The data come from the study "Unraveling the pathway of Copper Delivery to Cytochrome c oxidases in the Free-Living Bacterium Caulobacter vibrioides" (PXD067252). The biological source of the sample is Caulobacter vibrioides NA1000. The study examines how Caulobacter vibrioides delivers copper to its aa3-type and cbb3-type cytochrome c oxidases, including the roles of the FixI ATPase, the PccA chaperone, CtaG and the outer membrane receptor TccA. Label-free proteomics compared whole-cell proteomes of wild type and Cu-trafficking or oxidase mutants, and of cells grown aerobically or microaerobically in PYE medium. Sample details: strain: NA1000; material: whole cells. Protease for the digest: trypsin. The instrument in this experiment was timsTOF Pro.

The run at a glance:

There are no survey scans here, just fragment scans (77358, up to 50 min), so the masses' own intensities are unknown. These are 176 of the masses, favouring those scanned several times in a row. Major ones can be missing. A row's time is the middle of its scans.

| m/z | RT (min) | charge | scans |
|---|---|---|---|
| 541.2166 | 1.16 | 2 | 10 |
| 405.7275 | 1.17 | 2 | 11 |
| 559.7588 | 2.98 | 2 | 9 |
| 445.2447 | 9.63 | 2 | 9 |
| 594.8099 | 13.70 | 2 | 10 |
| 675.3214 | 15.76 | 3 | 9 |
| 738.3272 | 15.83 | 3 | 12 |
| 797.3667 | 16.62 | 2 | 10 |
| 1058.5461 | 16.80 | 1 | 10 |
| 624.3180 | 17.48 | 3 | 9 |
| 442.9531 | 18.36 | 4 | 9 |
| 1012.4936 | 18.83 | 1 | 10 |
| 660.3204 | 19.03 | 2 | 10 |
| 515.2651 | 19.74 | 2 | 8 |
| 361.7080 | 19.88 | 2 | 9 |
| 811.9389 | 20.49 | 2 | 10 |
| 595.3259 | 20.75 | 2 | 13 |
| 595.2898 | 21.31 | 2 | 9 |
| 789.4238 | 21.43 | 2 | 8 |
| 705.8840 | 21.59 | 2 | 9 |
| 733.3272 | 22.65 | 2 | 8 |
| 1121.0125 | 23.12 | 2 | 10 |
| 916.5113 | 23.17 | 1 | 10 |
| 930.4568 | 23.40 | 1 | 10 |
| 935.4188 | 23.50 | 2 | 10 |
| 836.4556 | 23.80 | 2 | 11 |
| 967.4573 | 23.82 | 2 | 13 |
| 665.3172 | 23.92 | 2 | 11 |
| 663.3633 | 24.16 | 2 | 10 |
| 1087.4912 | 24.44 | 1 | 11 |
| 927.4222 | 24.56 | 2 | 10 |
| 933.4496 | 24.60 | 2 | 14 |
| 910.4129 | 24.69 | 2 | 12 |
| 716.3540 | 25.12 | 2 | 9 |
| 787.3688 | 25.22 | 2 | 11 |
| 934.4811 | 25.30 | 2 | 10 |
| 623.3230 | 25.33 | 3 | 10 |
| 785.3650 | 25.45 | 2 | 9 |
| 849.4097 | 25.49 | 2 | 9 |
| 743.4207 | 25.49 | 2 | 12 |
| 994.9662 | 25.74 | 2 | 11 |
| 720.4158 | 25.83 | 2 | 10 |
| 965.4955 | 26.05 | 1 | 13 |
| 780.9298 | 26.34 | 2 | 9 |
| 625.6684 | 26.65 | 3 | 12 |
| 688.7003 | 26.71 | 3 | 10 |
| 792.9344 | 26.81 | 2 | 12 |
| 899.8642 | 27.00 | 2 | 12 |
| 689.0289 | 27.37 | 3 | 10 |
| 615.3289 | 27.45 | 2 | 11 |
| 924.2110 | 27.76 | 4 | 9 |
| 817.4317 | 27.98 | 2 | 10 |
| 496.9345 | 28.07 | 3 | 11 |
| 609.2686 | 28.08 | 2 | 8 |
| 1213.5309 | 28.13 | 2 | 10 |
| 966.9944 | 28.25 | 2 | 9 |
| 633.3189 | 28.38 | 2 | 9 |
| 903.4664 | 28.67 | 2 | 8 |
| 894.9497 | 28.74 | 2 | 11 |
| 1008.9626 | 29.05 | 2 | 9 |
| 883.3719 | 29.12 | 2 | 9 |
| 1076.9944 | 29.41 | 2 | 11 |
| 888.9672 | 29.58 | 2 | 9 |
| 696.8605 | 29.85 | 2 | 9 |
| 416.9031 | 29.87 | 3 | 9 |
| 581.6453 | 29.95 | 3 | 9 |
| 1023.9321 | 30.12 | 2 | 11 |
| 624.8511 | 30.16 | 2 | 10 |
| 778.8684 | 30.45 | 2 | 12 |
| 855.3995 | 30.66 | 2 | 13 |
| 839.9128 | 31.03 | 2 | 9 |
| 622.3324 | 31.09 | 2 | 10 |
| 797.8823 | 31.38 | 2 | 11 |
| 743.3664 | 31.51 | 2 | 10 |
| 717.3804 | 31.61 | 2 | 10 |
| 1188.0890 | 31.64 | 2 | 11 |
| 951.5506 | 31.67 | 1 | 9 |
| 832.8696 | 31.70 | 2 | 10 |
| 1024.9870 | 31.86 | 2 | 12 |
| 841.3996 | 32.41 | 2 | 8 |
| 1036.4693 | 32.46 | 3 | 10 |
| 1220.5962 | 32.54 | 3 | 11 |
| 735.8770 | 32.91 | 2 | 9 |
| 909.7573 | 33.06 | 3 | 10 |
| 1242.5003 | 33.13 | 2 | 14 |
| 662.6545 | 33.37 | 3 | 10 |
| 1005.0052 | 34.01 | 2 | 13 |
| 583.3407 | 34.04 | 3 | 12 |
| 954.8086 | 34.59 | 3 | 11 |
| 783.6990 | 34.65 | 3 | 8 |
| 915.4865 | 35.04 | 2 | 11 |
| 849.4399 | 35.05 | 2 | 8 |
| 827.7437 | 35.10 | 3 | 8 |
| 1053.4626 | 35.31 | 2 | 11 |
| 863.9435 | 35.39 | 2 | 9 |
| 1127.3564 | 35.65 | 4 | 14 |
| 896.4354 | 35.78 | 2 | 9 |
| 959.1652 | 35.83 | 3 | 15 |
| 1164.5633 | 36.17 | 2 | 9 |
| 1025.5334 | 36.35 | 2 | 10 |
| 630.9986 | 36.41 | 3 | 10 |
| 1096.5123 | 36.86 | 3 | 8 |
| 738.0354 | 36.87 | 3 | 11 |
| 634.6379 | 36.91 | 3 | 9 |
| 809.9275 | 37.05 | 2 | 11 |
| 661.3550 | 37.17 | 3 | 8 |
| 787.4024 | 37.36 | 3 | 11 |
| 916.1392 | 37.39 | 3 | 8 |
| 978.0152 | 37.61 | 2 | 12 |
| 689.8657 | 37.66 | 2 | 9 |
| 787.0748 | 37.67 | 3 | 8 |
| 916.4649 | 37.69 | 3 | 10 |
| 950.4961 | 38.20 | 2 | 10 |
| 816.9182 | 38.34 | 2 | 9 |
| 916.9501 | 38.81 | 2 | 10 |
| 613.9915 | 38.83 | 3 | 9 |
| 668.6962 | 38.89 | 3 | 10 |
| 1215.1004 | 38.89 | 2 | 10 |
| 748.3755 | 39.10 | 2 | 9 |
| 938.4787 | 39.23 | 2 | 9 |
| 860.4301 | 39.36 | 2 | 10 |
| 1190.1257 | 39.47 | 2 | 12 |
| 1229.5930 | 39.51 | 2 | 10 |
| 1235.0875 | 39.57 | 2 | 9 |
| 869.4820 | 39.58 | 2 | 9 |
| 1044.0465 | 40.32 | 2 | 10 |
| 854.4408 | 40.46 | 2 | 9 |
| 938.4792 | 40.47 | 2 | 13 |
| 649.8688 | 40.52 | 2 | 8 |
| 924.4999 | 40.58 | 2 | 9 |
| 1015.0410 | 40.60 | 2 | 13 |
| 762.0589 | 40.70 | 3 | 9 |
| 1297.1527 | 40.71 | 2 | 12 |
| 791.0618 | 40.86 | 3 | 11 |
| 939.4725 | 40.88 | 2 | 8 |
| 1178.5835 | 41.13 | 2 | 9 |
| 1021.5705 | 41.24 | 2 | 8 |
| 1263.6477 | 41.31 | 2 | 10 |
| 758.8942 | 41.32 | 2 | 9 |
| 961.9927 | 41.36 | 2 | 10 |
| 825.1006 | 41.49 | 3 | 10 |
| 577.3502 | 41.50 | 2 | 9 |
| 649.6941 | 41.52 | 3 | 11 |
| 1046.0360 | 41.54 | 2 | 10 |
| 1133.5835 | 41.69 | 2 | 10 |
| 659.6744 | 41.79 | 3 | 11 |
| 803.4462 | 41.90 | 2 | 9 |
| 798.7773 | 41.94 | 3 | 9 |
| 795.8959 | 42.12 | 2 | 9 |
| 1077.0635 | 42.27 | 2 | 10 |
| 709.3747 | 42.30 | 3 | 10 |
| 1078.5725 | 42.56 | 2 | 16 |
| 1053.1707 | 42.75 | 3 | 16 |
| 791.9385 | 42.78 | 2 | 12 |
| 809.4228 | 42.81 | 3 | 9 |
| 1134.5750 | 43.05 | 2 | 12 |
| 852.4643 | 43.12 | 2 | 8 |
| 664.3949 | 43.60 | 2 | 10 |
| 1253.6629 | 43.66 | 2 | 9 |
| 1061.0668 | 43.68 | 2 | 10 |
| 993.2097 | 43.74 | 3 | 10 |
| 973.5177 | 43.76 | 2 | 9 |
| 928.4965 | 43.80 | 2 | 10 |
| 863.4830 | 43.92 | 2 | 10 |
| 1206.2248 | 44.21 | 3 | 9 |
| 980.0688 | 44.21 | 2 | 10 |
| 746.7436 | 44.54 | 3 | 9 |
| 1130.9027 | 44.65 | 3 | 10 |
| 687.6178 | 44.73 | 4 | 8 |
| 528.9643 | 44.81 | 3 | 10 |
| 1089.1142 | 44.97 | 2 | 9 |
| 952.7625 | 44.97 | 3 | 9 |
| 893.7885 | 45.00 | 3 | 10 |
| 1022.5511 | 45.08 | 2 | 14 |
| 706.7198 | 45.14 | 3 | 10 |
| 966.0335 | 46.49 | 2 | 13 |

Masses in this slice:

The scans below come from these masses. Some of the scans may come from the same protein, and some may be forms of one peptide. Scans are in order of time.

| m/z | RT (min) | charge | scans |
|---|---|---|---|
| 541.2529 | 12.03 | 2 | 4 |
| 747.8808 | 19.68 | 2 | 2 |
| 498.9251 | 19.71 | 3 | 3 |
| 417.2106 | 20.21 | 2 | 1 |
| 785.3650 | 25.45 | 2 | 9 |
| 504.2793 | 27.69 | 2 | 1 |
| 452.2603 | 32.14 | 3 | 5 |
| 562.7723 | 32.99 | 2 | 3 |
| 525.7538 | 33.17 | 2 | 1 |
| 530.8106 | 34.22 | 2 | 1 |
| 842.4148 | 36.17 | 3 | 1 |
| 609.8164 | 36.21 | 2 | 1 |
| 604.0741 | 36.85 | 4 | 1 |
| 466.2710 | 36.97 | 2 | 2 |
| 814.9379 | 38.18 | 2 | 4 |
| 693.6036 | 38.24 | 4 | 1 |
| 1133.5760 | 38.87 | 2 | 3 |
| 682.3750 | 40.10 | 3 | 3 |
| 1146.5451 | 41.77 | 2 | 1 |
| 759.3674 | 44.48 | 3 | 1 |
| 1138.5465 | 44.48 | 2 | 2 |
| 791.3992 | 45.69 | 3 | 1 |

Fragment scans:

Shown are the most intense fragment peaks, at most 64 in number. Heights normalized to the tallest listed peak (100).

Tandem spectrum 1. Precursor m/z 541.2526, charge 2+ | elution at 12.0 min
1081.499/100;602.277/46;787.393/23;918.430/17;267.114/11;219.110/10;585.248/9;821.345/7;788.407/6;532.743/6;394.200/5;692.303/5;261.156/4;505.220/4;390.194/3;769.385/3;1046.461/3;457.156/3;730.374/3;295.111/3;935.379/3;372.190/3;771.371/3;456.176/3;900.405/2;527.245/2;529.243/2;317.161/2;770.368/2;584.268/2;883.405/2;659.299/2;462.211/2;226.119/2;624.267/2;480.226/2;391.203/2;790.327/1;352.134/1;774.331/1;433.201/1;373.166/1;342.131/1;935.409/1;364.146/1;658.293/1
Assigned peaks: {"261.16": "y2+", "390.19": "y3+", "505.22": "y4+", "602.28": "y5+", "730.37": "y6+", "787.39": "y7+", "394.20": "y7++", "918.43": "y8+", "295.11": "b2+", "352.13": "b3+", "480.23": "b4+", "692.30": "b6+", "821.35": "b7+", "935.38": "b8+", "372.19": "y3-H2O+", "373.17": "y3-NH3+", "584.27": "y5-H2O+", "585.25": "y5-NH3+", "769.39": "y7-H2O+", "770.37": "y7-NH3+", "462.21": "b4-H2O+", "267.11": "a2+", "532.74": "precursor-NH3++", "1081.50": "precursor+", "317.16": "internal-MGK", "342.13": "internal-PDE"}
Leading candidate: YMGKPDENK - confident, 99%
From: Xaa-pro dipeptidyl-peptidase (CCNA_02237, A0A0H3CBJ5)

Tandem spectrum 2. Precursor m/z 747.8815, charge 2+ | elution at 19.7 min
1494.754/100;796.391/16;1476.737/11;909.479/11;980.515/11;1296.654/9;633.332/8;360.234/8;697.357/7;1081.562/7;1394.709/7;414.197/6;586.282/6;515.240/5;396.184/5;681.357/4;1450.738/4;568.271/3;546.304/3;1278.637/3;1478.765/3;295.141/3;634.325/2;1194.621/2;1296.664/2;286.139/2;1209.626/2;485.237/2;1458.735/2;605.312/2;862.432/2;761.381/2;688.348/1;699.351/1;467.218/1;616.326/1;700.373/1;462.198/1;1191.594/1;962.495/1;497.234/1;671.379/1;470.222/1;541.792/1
Assigned peaks: {"360.23": "y3+", "546.30": "y5+", "633.33": "y6+", "796.39": "y7+", "909.48": "y8+", "980.52": "y9+", "1081.56": "y10+", "1209.63": "y11+", "605.31": "y11++", "1296.65": "y12+", "697.36": "y13++", "286.14": "b3+", "414.20": "b4+", "515.24": "b5+", "586.28": "b6+", "862.43": "b8+", "962.50": "y9-H2O+", "1191.59": "y11-H2O+", "1278.64": "y12-H2O+", "688.35": "y13-H2O++", "396.18": "b4-H2O+", "497.23": "b5-H2O+", "568.27": "b6-H2O+", "681.36": "b7-H2O+", "1494.75": "precursor+", "485.24": "internal-PSQTA"}
Leading candidate: TPSQTALYSADGKR - confident, 99%
From: Xaa-pro dipeptidyl-peptidase (CCNA_02237, A0A0H3CBJ5)

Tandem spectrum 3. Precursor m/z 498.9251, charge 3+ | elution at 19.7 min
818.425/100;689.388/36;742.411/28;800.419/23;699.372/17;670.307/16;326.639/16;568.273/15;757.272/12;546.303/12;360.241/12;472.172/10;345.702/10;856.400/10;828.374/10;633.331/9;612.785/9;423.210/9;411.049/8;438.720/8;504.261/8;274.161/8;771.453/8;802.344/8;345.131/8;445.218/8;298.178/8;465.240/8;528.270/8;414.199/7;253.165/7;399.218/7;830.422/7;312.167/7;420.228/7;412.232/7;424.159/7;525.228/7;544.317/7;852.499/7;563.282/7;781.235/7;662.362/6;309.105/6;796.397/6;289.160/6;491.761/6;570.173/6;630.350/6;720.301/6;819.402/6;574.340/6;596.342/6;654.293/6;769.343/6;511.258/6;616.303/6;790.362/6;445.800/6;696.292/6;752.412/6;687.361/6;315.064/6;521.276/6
Same neutral mass as scan 2, in a different charge state and at about the same time. Recurring here: that scan's b4+, y3+, y5+, y6+ and y7+.
Assigned peaks: {"360.24": "y3+", "546.30": "y5+", "633.33": "y6+", "796.40": "y7+", "465.24": "y13+++", "414.20": "b4+", "699.37": "b7+", "616.30": "y6-NH3+", "568.27": "b6-H2O+"}
Leading candidate: TPSQTALYSADGKR - fairly confident, 90%
From: Xaa-pro dipeptidyl-peptidase (CCNA_02237, A0A0H3CBJ5)

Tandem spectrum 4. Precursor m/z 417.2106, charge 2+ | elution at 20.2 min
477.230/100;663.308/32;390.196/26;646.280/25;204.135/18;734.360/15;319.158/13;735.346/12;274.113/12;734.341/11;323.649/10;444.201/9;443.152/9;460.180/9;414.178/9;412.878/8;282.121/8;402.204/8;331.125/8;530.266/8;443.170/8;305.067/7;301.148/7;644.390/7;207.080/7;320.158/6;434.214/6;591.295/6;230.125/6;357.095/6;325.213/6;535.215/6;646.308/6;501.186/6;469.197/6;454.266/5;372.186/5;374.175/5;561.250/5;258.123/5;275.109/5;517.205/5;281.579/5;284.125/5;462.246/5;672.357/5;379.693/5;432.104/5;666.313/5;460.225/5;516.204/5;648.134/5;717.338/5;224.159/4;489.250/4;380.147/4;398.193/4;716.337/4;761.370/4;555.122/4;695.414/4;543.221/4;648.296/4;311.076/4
Assigned peaks: {"204.14": "y2+", "319.16": "y3+", "390.20": "y4+", "477.23": "y5+", "663.31": "y6+", "734.34": "y7+", "301.15": "y3-H2O+", "372.19": "y4-H2O+", "646.28": "y6-NH3+", "323.65": "y6-NH3++", "716.34": "y7-H2O+", "258.12": "internal-AW", "331.13": "internal-SADG", "460.18": "internal-WSAD"}
Leading candidate: VAWSADGK - confident, 99%
From: Xaa-pro dipeptidyl-peptidase (CCNA_02237, A0A0H3CBJ5)

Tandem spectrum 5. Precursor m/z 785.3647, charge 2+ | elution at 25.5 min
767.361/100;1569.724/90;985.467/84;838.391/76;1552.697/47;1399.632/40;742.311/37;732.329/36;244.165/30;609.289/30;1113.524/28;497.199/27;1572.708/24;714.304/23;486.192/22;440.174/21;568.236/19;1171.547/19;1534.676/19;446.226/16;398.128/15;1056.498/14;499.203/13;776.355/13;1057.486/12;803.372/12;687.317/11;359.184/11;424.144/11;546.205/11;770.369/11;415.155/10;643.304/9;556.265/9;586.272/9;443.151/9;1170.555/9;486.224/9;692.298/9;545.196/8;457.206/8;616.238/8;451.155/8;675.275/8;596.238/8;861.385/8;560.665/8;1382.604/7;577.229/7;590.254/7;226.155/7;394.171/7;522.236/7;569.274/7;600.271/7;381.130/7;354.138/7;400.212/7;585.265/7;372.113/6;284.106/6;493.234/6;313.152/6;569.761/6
Assigned peaks: {"244.17": "y2+", "446.23": "y4+", "609.29": "y5+", "767.36": "y7+", "838.39": "y8+", "985.47": "y9+", "493.23": "y9++", "1056.50": "y10+", "1113.52": "y11+", "1170.56": "y12+", "1399.63": "y14+", "457.21": "b5+", "585.27": "b7+", "732.33": "b8+", "803.37": "b9+", "226.16": "y2-H2O+", "1382.60": "y14-NH3+", "440.17": "b5-NH3+", "497.20": "b6-NH3+", "568.24": "b7-NH3+", "776.36": "precursor-H2O++", "1569.72": "precursor+"}
Leading candidate: VADNGGAFAGTYSDPK - confident, 99%
From: Xaa-pro dipeptidyl-peptidase (CCNA_02237, A0A0H3CBJ5)

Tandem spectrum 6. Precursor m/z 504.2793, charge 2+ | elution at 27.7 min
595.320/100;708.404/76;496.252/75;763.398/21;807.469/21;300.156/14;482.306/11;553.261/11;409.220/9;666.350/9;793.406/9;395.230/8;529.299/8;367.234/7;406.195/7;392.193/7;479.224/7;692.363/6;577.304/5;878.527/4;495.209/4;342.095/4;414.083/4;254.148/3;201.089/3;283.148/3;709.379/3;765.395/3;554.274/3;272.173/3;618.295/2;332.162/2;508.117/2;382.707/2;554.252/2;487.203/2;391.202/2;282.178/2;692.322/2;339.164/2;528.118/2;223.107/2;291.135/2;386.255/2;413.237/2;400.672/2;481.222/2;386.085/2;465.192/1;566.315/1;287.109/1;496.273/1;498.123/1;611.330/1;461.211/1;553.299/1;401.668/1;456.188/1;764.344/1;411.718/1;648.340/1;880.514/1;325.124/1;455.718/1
Assigned peaks: {"409.22": "y3+", "496.25": "y4+", "595.32": "y5+", "708.40": "y6+", "807.47": "y7+", "201.09": "b2+", "300.16": "b3+", "413.24": "b4+", "392.19": "y3-NH3+", "479.22": "y4-NH3+", "577.30": "y5-H2O+", "395.23": "b4-H2O+"}
Leading candidate: EAVIVSYAR - confident, 99%
From: acetyl-CoA C-acyltransferase (CCNA_03575, A0A0H3CFB3)

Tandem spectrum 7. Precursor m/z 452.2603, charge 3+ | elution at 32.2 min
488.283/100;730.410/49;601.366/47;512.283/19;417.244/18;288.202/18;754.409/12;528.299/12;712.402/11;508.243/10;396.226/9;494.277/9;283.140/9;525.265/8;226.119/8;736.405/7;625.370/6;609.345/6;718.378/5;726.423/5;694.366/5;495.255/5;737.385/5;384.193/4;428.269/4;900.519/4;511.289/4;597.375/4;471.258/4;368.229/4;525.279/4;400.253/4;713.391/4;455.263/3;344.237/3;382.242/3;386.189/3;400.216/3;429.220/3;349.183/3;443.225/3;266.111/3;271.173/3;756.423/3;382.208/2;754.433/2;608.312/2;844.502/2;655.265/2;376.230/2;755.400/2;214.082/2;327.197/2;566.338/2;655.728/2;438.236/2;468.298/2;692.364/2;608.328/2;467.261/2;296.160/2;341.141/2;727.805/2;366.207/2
Assigned peaks: {"288.20": "y2+", "417.24": "y3+", "488.28": "y4+", "601.37": "y5+", "730.41": "y6+", "900.52": "y8+", "327.20": "b3+", "455.26": "b4+", "512.28": "b5+", "625.37": "b6+", "754.41": "b7+", "271.17": "y2-NH3+", "400.22": "y3-NH3+", "471.26": "y4-NH3+", "712.40": "y6-H2O+", "713.39": "y6-NH3+", "438.24": "b4-NH3+", "494.28": "b5-H2O+", "495.26": "b5-NH3+", "736.41": "b7-H2O+", "737.39": "b7-NH3+", "525.28": "b10-H2O++", "597.38": "a6+", "226.12": "internal-PQ", "283.14": "internal-PQG", "396.23": "internal-PQGL", "525.27": "internal-PQGLE"}
Leading candidate: KTPQGLEIAELR - leaning, 65%; or KTPQGLELAELR - doubtful, 30%
These differ only by I and L, which have the same mass.
From: CusF-family protein (CCNA_02096, A0A0H3C8Y5)

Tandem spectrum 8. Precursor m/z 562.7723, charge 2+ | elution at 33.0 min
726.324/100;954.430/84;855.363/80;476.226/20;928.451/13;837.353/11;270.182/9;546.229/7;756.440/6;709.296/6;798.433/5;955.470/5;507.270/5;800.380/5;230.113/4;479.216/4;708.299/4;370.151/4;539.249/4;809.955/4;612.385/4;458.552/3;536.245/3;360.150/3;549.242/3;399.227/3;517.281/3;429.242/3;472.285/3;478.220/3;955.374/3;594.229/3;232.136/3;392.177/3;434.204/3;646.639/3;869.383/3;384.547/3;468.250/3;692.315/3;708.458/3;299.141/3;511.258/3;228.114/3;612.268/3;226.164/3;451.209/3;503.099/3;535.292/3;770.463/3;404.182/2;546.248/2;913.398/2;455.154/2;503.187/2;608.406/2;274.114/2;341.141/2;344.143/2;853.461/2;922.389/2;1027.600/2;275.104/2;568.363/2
Assigned peaks: {"476.23": "y3+", "726.32": "y5+", "855.36": "y6+", "954.43": "y7+", "270.18": "b3+", "399.23": "b4+", "546.23": "y4-NH3+", "709.30": "y5-NH3+", "837.35": "y6-H2O+", "479.22": "internal-VEYS"}
Leading candidate: GIVEYSWDR - confident, 99%
From: Xaa-pro dipeptidyl-peptidase (CCNA_02237, A0A0H3CBJ5)

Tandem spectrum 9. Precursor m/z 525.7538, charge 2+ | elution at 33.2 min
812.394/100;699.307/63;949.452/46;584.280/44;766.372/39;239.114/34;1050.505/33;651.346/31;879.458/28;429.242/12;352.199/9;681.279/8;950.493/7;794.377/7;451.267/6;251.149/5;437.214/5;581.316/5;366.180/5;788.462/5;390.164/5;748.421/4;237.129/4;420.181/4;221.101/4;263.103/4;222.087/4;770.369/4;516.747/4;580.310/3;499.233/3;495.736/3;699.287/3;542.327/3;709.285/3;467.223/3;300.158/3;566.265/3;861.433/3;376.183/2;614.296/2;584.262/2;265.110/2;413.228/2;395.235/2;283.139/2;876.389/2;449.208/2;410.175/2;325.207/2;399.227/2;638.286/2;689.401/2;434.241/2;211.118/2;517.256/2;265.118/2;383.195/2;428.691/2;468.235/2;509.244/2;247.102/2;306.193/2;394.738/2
Assigned peaks: {"437.21": "y3+", "584.28": "y4+", "699.31": "y5+", "812.39": "y6+", "949.45": "y7+", "239.11": "b2+", "352.20": "b3+", "467.22": "b4+", "614.30": "b5+", "876.39": "b7+", "420.18": "y3-NH3+", "566.27": "y4-H2O+", "794.38": "y6-H2O+", "221.10": "b2-H2O+", "449.21": "b4-H2O+", "211.12": "a2+", "516.75": "precursor-H2O++", "1050.51": "precursor+", "251.15": "internal-HL", "263.10": "internal-DF", "366.18": "internal-HLD"}
Leading candidate: THLDFFDR - confident, 99%
From: Xaa-pro dipeptidyl-peptidase (CCNA_02237, A0A0H3CBJ5)
Probably co-isolated: VALDAEYLR, charge 2, m/z 525.28; its peaks: y3+ 451.27, y4+ 580.31, y5+ 651.35, y6+ 766.37, y7+ 879.46, y8+ 950.49

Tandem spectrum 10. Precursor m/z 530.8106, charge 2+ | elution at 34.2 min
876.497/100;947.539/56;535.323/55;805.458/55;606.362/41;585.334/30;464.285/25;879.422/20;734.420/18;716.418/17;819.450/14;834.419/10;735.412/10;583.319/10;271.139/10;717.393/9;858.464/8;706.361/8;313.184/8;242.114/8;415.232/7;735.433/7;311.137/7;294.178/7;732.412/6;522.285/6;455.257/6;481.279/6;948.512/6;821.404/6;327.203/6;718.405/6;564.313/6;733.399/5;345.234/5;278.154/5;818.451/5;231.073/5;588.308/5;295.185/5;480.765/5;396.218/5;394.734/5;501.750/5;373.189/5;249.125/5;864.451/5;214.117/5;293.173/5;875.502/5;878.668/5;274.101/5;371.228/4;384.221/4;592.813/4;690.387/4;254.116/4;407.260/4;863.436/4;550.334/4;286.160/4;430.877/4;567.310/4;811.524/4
Assigned peaks: {"294.18": "y2+", "407.26": "y3+", "464.29": "y4+", "535.32": "y5+", "606.36": "y6+", "734.42": "y7+", "805.46": "y8+", "876.50": "y9+", "947.54": "y10+", "327.20": "b4+", "455.26": "b5+", "717.39": "y7-NH3+", "214.12": "internal-AAA", "271.14": "internal-AAQ"}
Leading candidate: IAAAQAAGLFK - confident, 99%
From: acetyl-CoA C-acyltransferase (CCNA_03575, A0A0H3CFB3)

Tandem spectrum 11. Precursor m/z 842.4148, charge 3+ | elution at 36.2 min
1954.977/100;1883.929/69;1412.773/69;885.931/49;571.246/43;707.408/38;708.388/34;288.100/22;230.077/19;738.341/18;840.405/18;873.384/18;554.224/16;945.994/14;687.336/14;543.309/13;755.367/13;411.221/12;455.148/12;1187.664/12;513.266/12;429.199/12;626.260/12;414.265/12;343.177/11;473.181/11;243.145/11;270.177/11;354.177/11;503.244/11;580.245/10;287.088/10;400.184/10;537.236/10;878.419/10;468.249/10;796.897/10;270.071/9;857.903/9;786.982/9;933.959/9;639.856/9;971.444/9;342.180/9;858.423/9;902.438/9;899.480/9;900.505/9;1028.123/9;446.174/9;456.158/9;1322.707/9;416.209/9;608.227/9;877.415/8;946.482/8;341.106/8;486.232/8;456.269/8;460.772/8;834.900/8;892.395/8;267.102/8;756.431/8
Assigned peaks: {"971.44": "y9+", "486.23": "y9++", "885.93": "y18++", "1883.93": "y19+", "1954.98": "y20+", "230.08": "b2+", "571.25": "b6+", "755.37": "b8+", "877.42": "y18-NH3++", "933.96": "y19-NH3++", "270.07": "b3-NH3+", "341.11": "b4-NH3+", "455.15": "b5-NH3+", "554.22": "b6-NH3+", "738.34": "b8-NH3+"}
Leading candidate: NDGANVAIGGGVESISLVNAGGHM[Oxidation]NR - tentative, 60%; or other - tentative, 40%
From: acetyl-CoA C-acyltransferase (CCNA_03575, A0A0H3CFB3), if the peptide is right

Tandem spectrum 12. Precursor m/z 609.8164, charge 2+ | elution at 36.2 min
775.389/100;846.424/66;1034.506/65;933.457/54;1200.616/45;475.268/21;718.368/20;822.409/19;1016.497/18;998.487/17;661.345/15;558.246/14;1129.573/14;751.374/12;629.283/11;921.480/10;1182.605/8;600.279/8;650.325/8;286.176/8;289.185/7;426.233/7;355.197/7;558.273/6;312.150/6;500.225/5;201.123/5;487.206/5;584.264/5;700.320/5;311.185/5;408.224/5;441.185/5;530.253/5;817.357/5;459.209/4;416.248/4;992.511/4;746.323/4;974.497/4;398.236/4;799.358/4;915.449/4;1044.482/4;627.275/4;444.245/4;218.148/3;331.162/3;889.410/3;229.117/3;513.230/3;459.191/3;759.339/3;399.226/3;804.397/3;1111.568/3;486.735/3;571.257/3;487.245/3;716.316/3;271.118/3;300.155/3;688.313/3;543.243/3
Assigned peaks: {"218.15": "y2+", "289.19": "y3+", "475.27": "y4+", "661.35": "y5+", "718.37": "y6+", "775.39": "y7+", "846.42": "y8+", "933.46": "y9+", "1034.51": "y10+", "286.18": "b3+", "444.25": "b5+", "201.12": "y2-NH3+", "915.45": "y9-H2O+", "1016.50": "y10-H2O+", "1129.57": "y11-H2O+", "355.20": "b4-H2O+", "426.23": "b5-H2O+", "416.25": "a5+", "487.21": "internal-GGWW"}
Leading candidate: ALTSAGGWWAAK - confident, 99%
From: Xaa-pro dipeptidyl-peptidase (CCNA_02237, A0A0H3CBJ5)

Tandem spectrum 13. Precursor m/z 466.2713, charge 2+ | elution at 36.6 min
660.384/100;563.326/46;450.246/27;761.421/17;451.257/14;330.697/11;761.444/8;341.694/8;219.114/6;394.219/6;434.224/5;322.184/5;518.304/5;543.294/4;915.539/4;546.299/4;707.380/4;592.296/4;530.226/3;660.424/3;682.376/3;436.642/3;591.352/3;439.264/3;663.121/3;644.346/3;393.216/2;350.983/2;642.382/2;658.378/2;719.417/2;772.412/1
Assigned peaks: {"322.18": "y2+", "450.25": "y4+", "563.33": "y5+", "660.38": "y6+", "330.70": "y6++", "761.42": "y7+", "546.30": "y5-NH3+", "219.11": "internal-AF"}
Leading candidate: GLTPLGAFR - confident, 99%
From: acetyl-CoA C-acyltransferase (CCNA_03575, A0A0H3CFB3)

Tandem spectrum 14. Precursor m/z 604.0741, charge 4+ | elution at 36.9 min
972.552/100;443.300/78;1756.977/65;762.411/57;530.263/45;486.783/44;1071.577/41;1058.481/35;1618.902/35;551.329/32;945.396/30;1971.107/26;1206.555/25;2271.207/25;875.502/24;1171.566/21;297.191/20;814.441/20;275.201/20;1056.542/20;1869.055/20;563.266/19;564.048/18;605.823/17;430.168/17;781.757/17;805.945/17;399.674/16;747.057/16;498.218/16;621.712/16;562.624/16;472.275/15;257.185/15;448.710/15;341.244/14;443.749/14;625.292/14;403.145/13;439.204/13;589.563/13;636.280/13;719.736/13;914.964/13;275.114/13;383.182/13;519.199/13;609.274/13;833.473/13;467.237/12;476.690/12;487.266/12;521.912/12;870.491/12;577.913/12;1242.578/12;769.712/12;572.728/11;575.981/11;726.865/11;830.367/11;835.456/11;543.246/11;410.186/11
Assigned peaks: {"443.30": "y4+", "762.41": "y7+", "875.50": "y8+", "972.55": "y9+", "486.78": "y9++", "1618.90": "y14+", "1869.06": "y16+", "2271.21": "y20+", "297.19": "internal-PAK", "403.15": "internal-DGET", "530.26": "internal-PIGFD"}
Leading candidate: AADGETLHYEILKPIGFDPAKK - fairly confident, 90%
From: Xaa-pro dipeptidyl-peptidase (CCNA_02237, A0A0H3CBJ5)

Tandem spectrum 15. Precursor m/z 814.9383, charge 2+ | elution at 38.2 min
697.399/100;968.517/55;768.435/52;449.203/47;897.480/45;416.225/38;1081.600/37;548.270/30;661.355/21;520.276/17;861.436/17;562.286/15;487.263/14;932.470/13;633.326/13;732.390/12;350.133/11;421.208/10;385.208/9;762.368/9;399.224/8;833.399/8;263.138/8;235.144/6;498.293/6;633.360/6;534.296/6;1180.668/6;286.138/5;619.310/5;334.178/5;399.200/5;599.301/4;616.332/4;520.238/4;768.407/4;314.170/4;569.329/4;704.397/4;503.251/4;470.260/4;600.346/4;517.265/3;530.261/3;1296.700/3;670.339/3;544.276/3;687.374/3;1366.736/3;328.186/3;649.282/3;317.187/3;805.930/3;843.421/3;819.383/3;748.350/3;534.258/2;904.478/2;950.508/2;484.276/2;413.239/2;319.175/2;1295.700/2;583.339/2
Assigned peaks: {"319.18": "y3+", "416.23": "y4+", "487.26": "y5+", "600.35": "y6+", "697.40": "y7+", "768.44": "y8+", "897.48": "y9+", "968.52": "y10+", "1081.60": "y11+", "1180.67": "y12+", "1295.70": "y13+", "1366.74": "y14+", "263.14": "b2+", "334.18": "b3+", "449.20": "b4+", "548.27": "b5+", "661.36": "b6+", "732.39": "b7+", "861.44": "b8+", "932.47": "b9+", "399.20": "y4-NH3+", "950.51": "y10-H2O+", "530.26": "b5-H2O+", "843.42": "b8-H2O+", "235.14": "a2+", "421.21": "a4+", "520.28": "a5+", "633.36": "a6+", "704.40": "a7+", "904.48": "a9+", "805.93": "precursor-H2O++", "286.14": "internal-ADV", "314.17": "internal-LAE", "328.19": "internal-DVL", "350.13": "internal-YAD", "385.21": "internal-LAEA", "399.22": "internal-ADVL", "413.24": "internal-VLAE", "1296.70": "y13+ M+1"}
Leading candidate: VYADVLAEAPIAPGSR - confident, 99%
From: CusF-family protein (CCNA_02096, A0A0H3C8Y5)

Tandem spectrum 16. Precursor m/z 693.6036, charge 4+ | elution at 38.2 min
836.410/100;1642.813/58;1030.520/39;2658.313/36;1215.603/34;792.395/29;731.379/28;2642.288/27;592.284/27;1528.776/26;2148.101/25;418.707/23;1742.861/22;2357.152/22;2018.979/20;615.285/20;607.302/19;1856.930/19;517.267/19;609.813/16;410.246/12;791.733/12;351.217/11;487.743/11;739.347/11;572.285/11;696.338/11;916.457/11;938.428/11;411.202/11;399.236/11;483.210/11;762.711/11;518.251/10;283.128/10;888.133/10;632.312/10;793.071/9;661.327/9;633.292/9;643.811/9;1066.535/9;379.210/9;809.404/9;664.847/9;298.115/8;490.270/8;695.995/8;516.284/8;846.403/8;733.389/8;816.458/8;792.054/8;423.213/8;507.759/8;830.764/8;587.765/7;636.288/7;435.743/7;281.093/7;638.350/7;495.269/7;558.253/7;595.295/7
Assigned peaks: {"592.28": "y6+", "739.35": "y7+", "836.41": "y8+", "418.71": "y8++", "572.29": "y11++", "1528.78": "y16+", "1642.81": "y17+", "2018.98": "y20+", "791.73": "y23+++", "2658.31": "y26+", "1030.52": "b9+", "607.30": "b6-H2O+", "379.21": "internal-AIGH"}
Leading candidate: LGIDPEKYNVNGGSIAIGHPFGMTGAR - fairly confident, 90%
From: acetyl-CoA C-acyltransferase (CCNA_03575, A0A0H3CFB3)

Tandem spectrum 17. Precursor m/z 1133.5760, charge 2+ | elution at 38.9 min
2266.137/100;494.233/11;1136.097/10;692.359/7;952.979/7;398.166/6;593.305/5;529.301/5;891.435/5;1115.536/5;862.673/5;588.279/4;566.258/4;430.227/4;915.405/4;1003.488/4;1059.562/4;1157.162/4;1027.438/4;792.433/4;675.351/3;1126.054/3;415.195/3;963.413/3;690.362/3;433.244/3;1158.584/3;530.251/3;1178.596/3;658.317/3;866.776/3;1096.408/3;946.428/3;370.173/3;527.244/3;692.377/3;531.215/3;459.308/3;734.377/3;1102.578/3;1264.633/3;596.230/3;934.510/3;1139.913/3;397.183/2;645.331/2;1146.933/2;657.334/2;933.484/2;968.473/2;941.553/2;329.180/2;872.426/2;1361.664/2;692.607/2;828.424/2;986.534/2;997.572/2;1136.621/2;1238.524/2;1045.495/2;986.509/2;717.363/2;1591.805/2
Assigned peaks: {"494.23": "y4+", "593.31": "y5+", "692.36": "y6+", "1591.81": "y16+", "952.98": "y20++", "1003.49": "y21++", "433.24": "b4+", "675.35": "b7+", "329.18": "y3-H2O+", "529.30": "y5-CH4SO+", "986.53": "y10-H2O+", "997.57": "y11-CH4SO+", "1158.58": "y12-H2O+", "657.33": "b7-H2O+", "658.32": "b7-NH3+", "872.43": "b9-H2O+", "986.51": "b10-NH3+", "2266.14": "precursor+"}
Leading candidate: FITAGNASQLSDGAAAVVVM[Oxidation]EAK - fairly confident, 90%
From: acetyl-CoA C-acyltransferase (CCNA_03575, A0A0H3CFB3)

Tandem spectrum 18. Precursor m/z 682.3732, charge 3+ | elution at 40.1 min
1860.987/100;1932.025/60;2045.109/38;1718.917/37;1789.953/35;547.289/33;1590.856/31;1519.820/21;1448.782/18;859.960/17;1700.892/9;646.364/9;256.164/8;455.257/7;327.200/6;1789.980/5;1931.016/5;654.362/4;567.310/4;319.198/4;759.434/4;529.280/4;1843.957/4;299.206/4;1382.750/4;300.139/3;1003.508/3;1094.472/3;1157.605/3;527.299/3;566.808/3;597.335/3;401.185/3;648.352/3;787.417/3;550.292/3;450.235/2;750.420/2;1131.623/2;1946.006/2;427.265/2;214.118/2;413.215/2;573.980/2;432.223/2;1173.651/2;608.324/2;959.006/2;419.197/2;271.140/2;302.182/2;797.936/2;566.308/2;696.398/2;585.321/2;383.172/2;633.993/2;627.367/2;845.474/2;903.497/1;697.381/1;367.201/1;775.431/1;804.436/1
Relative to scan 10, this peptide measures about 984.49 Da heavier. Shared peaks include that scan's b4+ and b5+. Shifted by that mass: that scan's y4+ to 1448.78 (y13+ here), y5+ to 1519.82 (y14+ here), y6+ to 1590.86 (y15+ here), y7+ to 1718.92 (y16+ here), y8+ to 1789.95 (y17+ here).
Assigned peaks: {"319.20": "y3+", "450.24": "y4+", "547.29": "y5+", "646.36": "y6+", "759.43": "y7+", "1003.51": "y9+", "566.31": "y10++", "1448.78": "y13+", "1519.82": "y14+", "1590.86": "y15+", "1718.92": "y16+", "859.96": "y16++", "1789.95": "y17+", "1860.99": "y18+", "1932.03": "y19+", "256.16": "b3+", "327.20": "b4+", "455.26": "b5+", "597.34": "b7+", "654.36": "b8+", "432.22": "y4-H2O+", "529.28": "y5-H2O+", "787.42": "y15-NH3++", "1700.89": "y16-H2O+", "1843.96": "y18-NH3+", "750.42": "b9-NH3+", "299.21": "a4+", "427.27": "a5+", "2045.11": "precursor+", "214.12": "internal-AAA", "271.14": "internal-AAQ", "300.14": "internal-PMA", "401.19": "internal-PMAT"}
Leading candidate: IAAAQAAGLFKDEIVPMATK - confident, 99%
From: acetyl-CoA C-acyltransferase (CCNA_03575, A0A0H3CFB3)

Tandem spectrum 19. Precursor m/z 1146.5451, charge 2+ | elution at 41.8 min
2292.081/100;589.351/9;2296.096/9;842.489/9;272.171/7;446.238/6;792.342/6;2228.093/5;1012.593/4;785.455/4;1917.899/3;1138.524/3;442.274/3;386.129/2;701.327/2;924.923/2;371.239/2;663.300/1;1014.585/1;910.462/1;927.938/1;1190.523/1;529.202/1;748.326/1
Assigned peaks: {"272.17": "y2+", "371.24": "y3+", "442.27": "y4+", "589.35": "y5+", "785.46": "y7+", "842.49": "y8+", "1012.59": "y10+", "1917.90": "y18+", "446.24": "b5+", "663.30": "b7+", "792.34": "b8+", "2292.08": "precursor+"}
Leading candidate: GFAVAGC[Carbamidomethyl]EPDEM[Oxidation]GIGPVFAVPR - confident, 99%
From: acetyl-CoA C-acyltransferase (CCNA_03575, A0A0H3CFB3)

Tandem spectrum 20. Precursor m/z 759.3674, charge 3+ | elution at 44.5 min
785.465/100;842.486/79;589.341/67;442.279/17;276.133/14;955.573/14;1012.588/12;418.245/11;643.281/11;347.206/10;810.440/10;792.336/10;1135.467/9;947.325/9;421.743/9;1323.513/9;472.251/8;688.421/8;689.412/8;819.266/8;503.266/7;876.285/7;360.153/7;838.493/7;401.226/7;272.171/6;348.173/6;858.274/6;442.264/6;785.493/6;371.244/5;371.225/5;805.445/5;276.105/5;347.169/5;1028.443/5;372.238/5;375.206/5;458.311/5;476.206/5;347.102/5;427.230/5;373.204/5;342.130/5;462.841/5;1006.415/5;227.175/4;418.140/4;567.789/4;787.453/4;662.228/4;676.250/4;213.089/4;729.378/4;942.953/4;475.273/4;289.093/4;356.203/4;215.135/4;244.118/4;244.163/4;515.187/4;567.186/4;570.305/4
Compared with scan 19, the neutral mass is about 16.00 Da lighter. Recurring here: scan 19's b8+, y2+, y3+, y4+, y5+, y7+, y8+ and y10+.
Assigned peaks: {"272.17": "y2+", "371.24": "y3+", "442.28": "y4+", "589.34": "y5+", "688.42": "y6+", "785.47": "y7+", "842.49": "y8+", "421.74": "y8++", "955.57": "y9+", "1012.59": "y10+", "276.13": "b3+", "375.21": "b4+", "503.27": "b6+", "792.34": "b8+", "942.95": "y18-NH3++", "347.21": "a4+", "213.09": "internal-PD", "342.13": "internal-EPD", "347.10": "internal-GC[Carbamidomethyl]E", "418.14": "internal-AGC[Carbamidomethyl]E"}
Leading candidate: GFAVAGC[Carbamidomethyl]EPDEMGIGPVFAVPR - confident, 99%
From: acetyl-CoA C-acyltransferase (CCNA_03575, A0A0H3CFB3)

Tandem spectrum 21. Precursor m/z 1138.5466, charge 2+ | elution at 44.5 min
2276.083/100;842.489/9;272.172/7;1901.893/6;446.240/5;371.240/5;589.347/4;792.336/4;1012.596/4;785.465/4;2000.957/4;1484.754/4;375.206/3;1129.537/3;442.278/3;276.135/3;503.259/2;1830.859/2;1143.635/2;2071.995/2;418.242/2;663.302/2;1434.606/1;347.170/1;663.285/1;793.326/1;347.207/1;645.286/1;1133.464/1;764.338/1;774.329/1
Same neutral mass as scan 20, at another charge and at about the same time. The peaks in common include scan 20's b8+, y2+, y3+, y4+, y5+, y7+, y8+ and y10+.
Assigned peaks: {"272.17": "y2+", "371.24": "y3+", "442.28": "y4+", "589.35": "y5+", "785.47": "y7+", "842.49": "y8+", "1012.60": "y10+", "1143.64": "y11+", "1484.75": "y14+", "1830.86": "y17+", "1901.89": "y18+", "2000.96": "y19+", "2072.00": "y20+", "276.14": "b3+", "375.21": "b4+", "446.24": "b5+", "503.26": "b6+", "792.34": "b8+", "1133.46": "b11+", "1434.61": "b14+", "645.29": "b7-H2O+", "774.33": "b8-H2O+", "347.21": "a4+", "764.34": "a8+", "1129.54": "precursor-H2O++", "2276.08": "precursor+"}
Leading candidate: GFAVAGC[Carbamidomethyl]EPDEMGIGPVFAVPR - confident, 99%
From: acetyl-CoA C-acyltransferase (CCNA_03575, A0A0H3CFB3)

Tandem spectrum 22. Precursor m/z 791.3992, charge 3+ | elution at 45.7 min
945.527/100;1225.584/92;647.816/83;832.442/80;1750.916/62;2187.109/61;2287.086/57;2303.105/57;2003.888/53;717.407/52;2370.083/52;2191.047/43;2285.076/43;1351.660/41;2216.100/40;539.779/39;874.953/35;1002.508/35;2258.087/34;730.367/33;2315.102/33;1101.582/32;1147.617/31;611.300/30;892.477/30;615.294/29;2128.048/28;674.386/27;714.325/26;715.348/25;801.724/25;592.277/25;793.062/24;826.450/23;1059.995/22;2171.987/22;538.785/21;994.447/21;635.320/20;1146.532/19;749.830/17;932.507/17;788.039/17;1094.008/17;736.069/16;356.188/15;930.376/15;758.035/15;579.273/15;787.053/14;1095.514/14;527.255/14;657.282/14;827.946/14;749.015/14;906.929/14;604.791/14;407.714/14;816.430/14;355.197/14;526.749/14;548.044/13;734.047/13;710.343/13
Assigned peaks: {"717.41": "y7+", "832.44": "y8+", "945.53": "y9+", "538.79": "y10++", "1147.62": "y11+", "647.82": "y12++", "2128.05": "y19+", "611.30": "b5+", "892.48": "b8+", "539.78": "b9++", "1225.58": "b10+", "714.33": "b12++", "407.71": "y8-H2O++", "604.79": "b10-NH3++", "615.29": "internal-PALWM[Oxidation]"}
Leading candidate: LMQTHPALWM[Oxidation]AMIDTADIVAK - fairly confident, 90%
From: acetyl-CoA C-acyltransferase (CCNA_03575, A0A0H3CFB3)

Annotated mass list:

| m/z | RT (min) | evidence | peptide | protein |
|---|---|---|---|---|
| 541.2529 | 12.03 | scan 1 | YMGKPDENK | Xaa-pro dipeptidyl-peptidase (A0A0H3CBJ5) |
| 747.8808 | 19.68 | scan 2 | TPSQTALYSADGKR | Xaa-pro dipeptidyl-peptidase (A0A0H3CBJ5) |
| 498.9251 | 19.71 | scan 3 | TPSQTALYSADGKR | Xaa-pro dipeptidyl-peptidase (A0A0H3CBJ5) |
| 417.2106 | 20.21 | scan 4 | VAWSADGK | Xaa-pro dipeptidyl-peptidase (A0A0H3CBJ5) |
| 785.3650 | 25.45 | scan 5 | VADNGGAFAGTYSDPK | Xaa-pro dipeptidyl-peptidase (A0A0H3CBJ5) |
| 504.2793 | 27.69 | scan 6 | EAVIVSYAR | acetyl-CoA C-acyltransferase (A0A0H3CFB3) |
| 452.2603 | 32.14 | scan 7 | KTPQGLEIAELR (I or L uncertain) | CusF-family protein (A0A0H3C8Y5) |
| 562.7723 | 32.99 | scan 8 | GIVEYSWDR | Xaa-pro dipeptidyl-peptidase (A0A0H3CBJ5) |
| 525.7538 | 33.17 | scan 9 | THLDFFDR | Xaa-pro dipeptidyl-peptidase (A0A0H3CBJ5) |
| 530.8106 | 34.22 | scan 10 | IAAAQAAGLFK | acetyl-CoA C-acyltransferase (A0A0H3CFB3) |
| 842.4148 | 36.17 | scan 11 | NDGANVAIGGGVESISLVNAGGHM[Oxidation]NR (uncertain) | acetyl-CoA C-acyltransferase (A0A0H3CFB3), if the peptide is right |
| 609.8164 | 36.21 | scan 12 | ALTSAGGWWAAK | Xaa-pro dipeptidyl-peptidase (A0A0H3CBJ5) |
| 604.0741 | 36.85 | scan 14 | AADGETLHYEILKPIGFDPAKK | Xaa-pro dipeptidyl-peptidase (A0A0H3CBJ5) |
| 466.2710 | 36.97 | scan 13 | GLTPLGAFR | acetyl-CoA C-acyltransferase (A0A0H3CFB3) |
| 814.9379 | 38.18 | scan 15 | VYADVLAEAPIAPGSR | CusF-family protein (A0A0H3C8Y5) |
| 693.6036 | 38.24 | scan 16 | LGIDPEKYNVNGGSIAIGHPFGMTGAR | acetyl-CoA C-acyltransferase (A0A0H3CFB3) |
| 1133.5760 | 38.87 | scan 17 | FITAGNASQLSDGAAAVVVM[Oxidation]EAK | acetyl-CoA C-acyltransferase (A0A0H3CFB3) |
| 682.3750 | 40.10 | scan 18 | IAAAQAAGLFKDEIVPMATK | acetyl-CoA C-acyltransferase (A0A0H3CFB3) |
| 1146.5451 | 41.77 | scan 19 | GFAVAGC[Carbamidomethyl]EPDEM[Oxidation]GIGPVFAVPR | acetyl-CoA C-acyltransferase (A0A0H3CFB3) |
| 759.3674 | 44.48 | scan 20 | GFAVAGC[Carbamidomethyl]EPDEMGIGPVFAVPR | acetyl-CoA C-acyltransferase (A0A0H3CFB3) |
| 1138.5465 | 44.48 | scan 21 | GFAVAGC[Carbamidomethyl]EPDEMGIGPVFAVPR | acetyl-CoA C-acyltransferase (A0A0H3CFB3) |
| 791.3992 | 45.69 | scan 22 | LMQTHPALWM[Oxidation]AMIDTADIVAK | acetyl-CoA C-acyltransferase (A0A0H3CFB3) |

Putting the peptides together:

- Scans 1, 2, 3, 4, 5, 8, 9, 12 and 14: 8 peptides of Xaa-pro dipeptidyl-peptidase (CCNA_02237, A0A0H3CBJ5). These scans cover residues 110-118, 288-295, 419-460, 492-513, 643-651 and 726-733 of its 738 residues.
- Scans 6, 10, 13, 16, 17, 18, 19, 20, 21 and 22: 8 peptides of acetyl-CoA C-acyltransferase (CCNA_03575, A0A0H3CFB3). These scans cover residues 3-11, 139-159, 179-198, 243-265, 271-301 and 333-359 of its 395 residues. Scan 11 may belong here too.
- Scans 7 and 15: 2 peptides of CusF-family protein (CCNA_02096, A0A0H3C8Y5). These scans cover residues 79-94 and 101-112 of its 122 residues.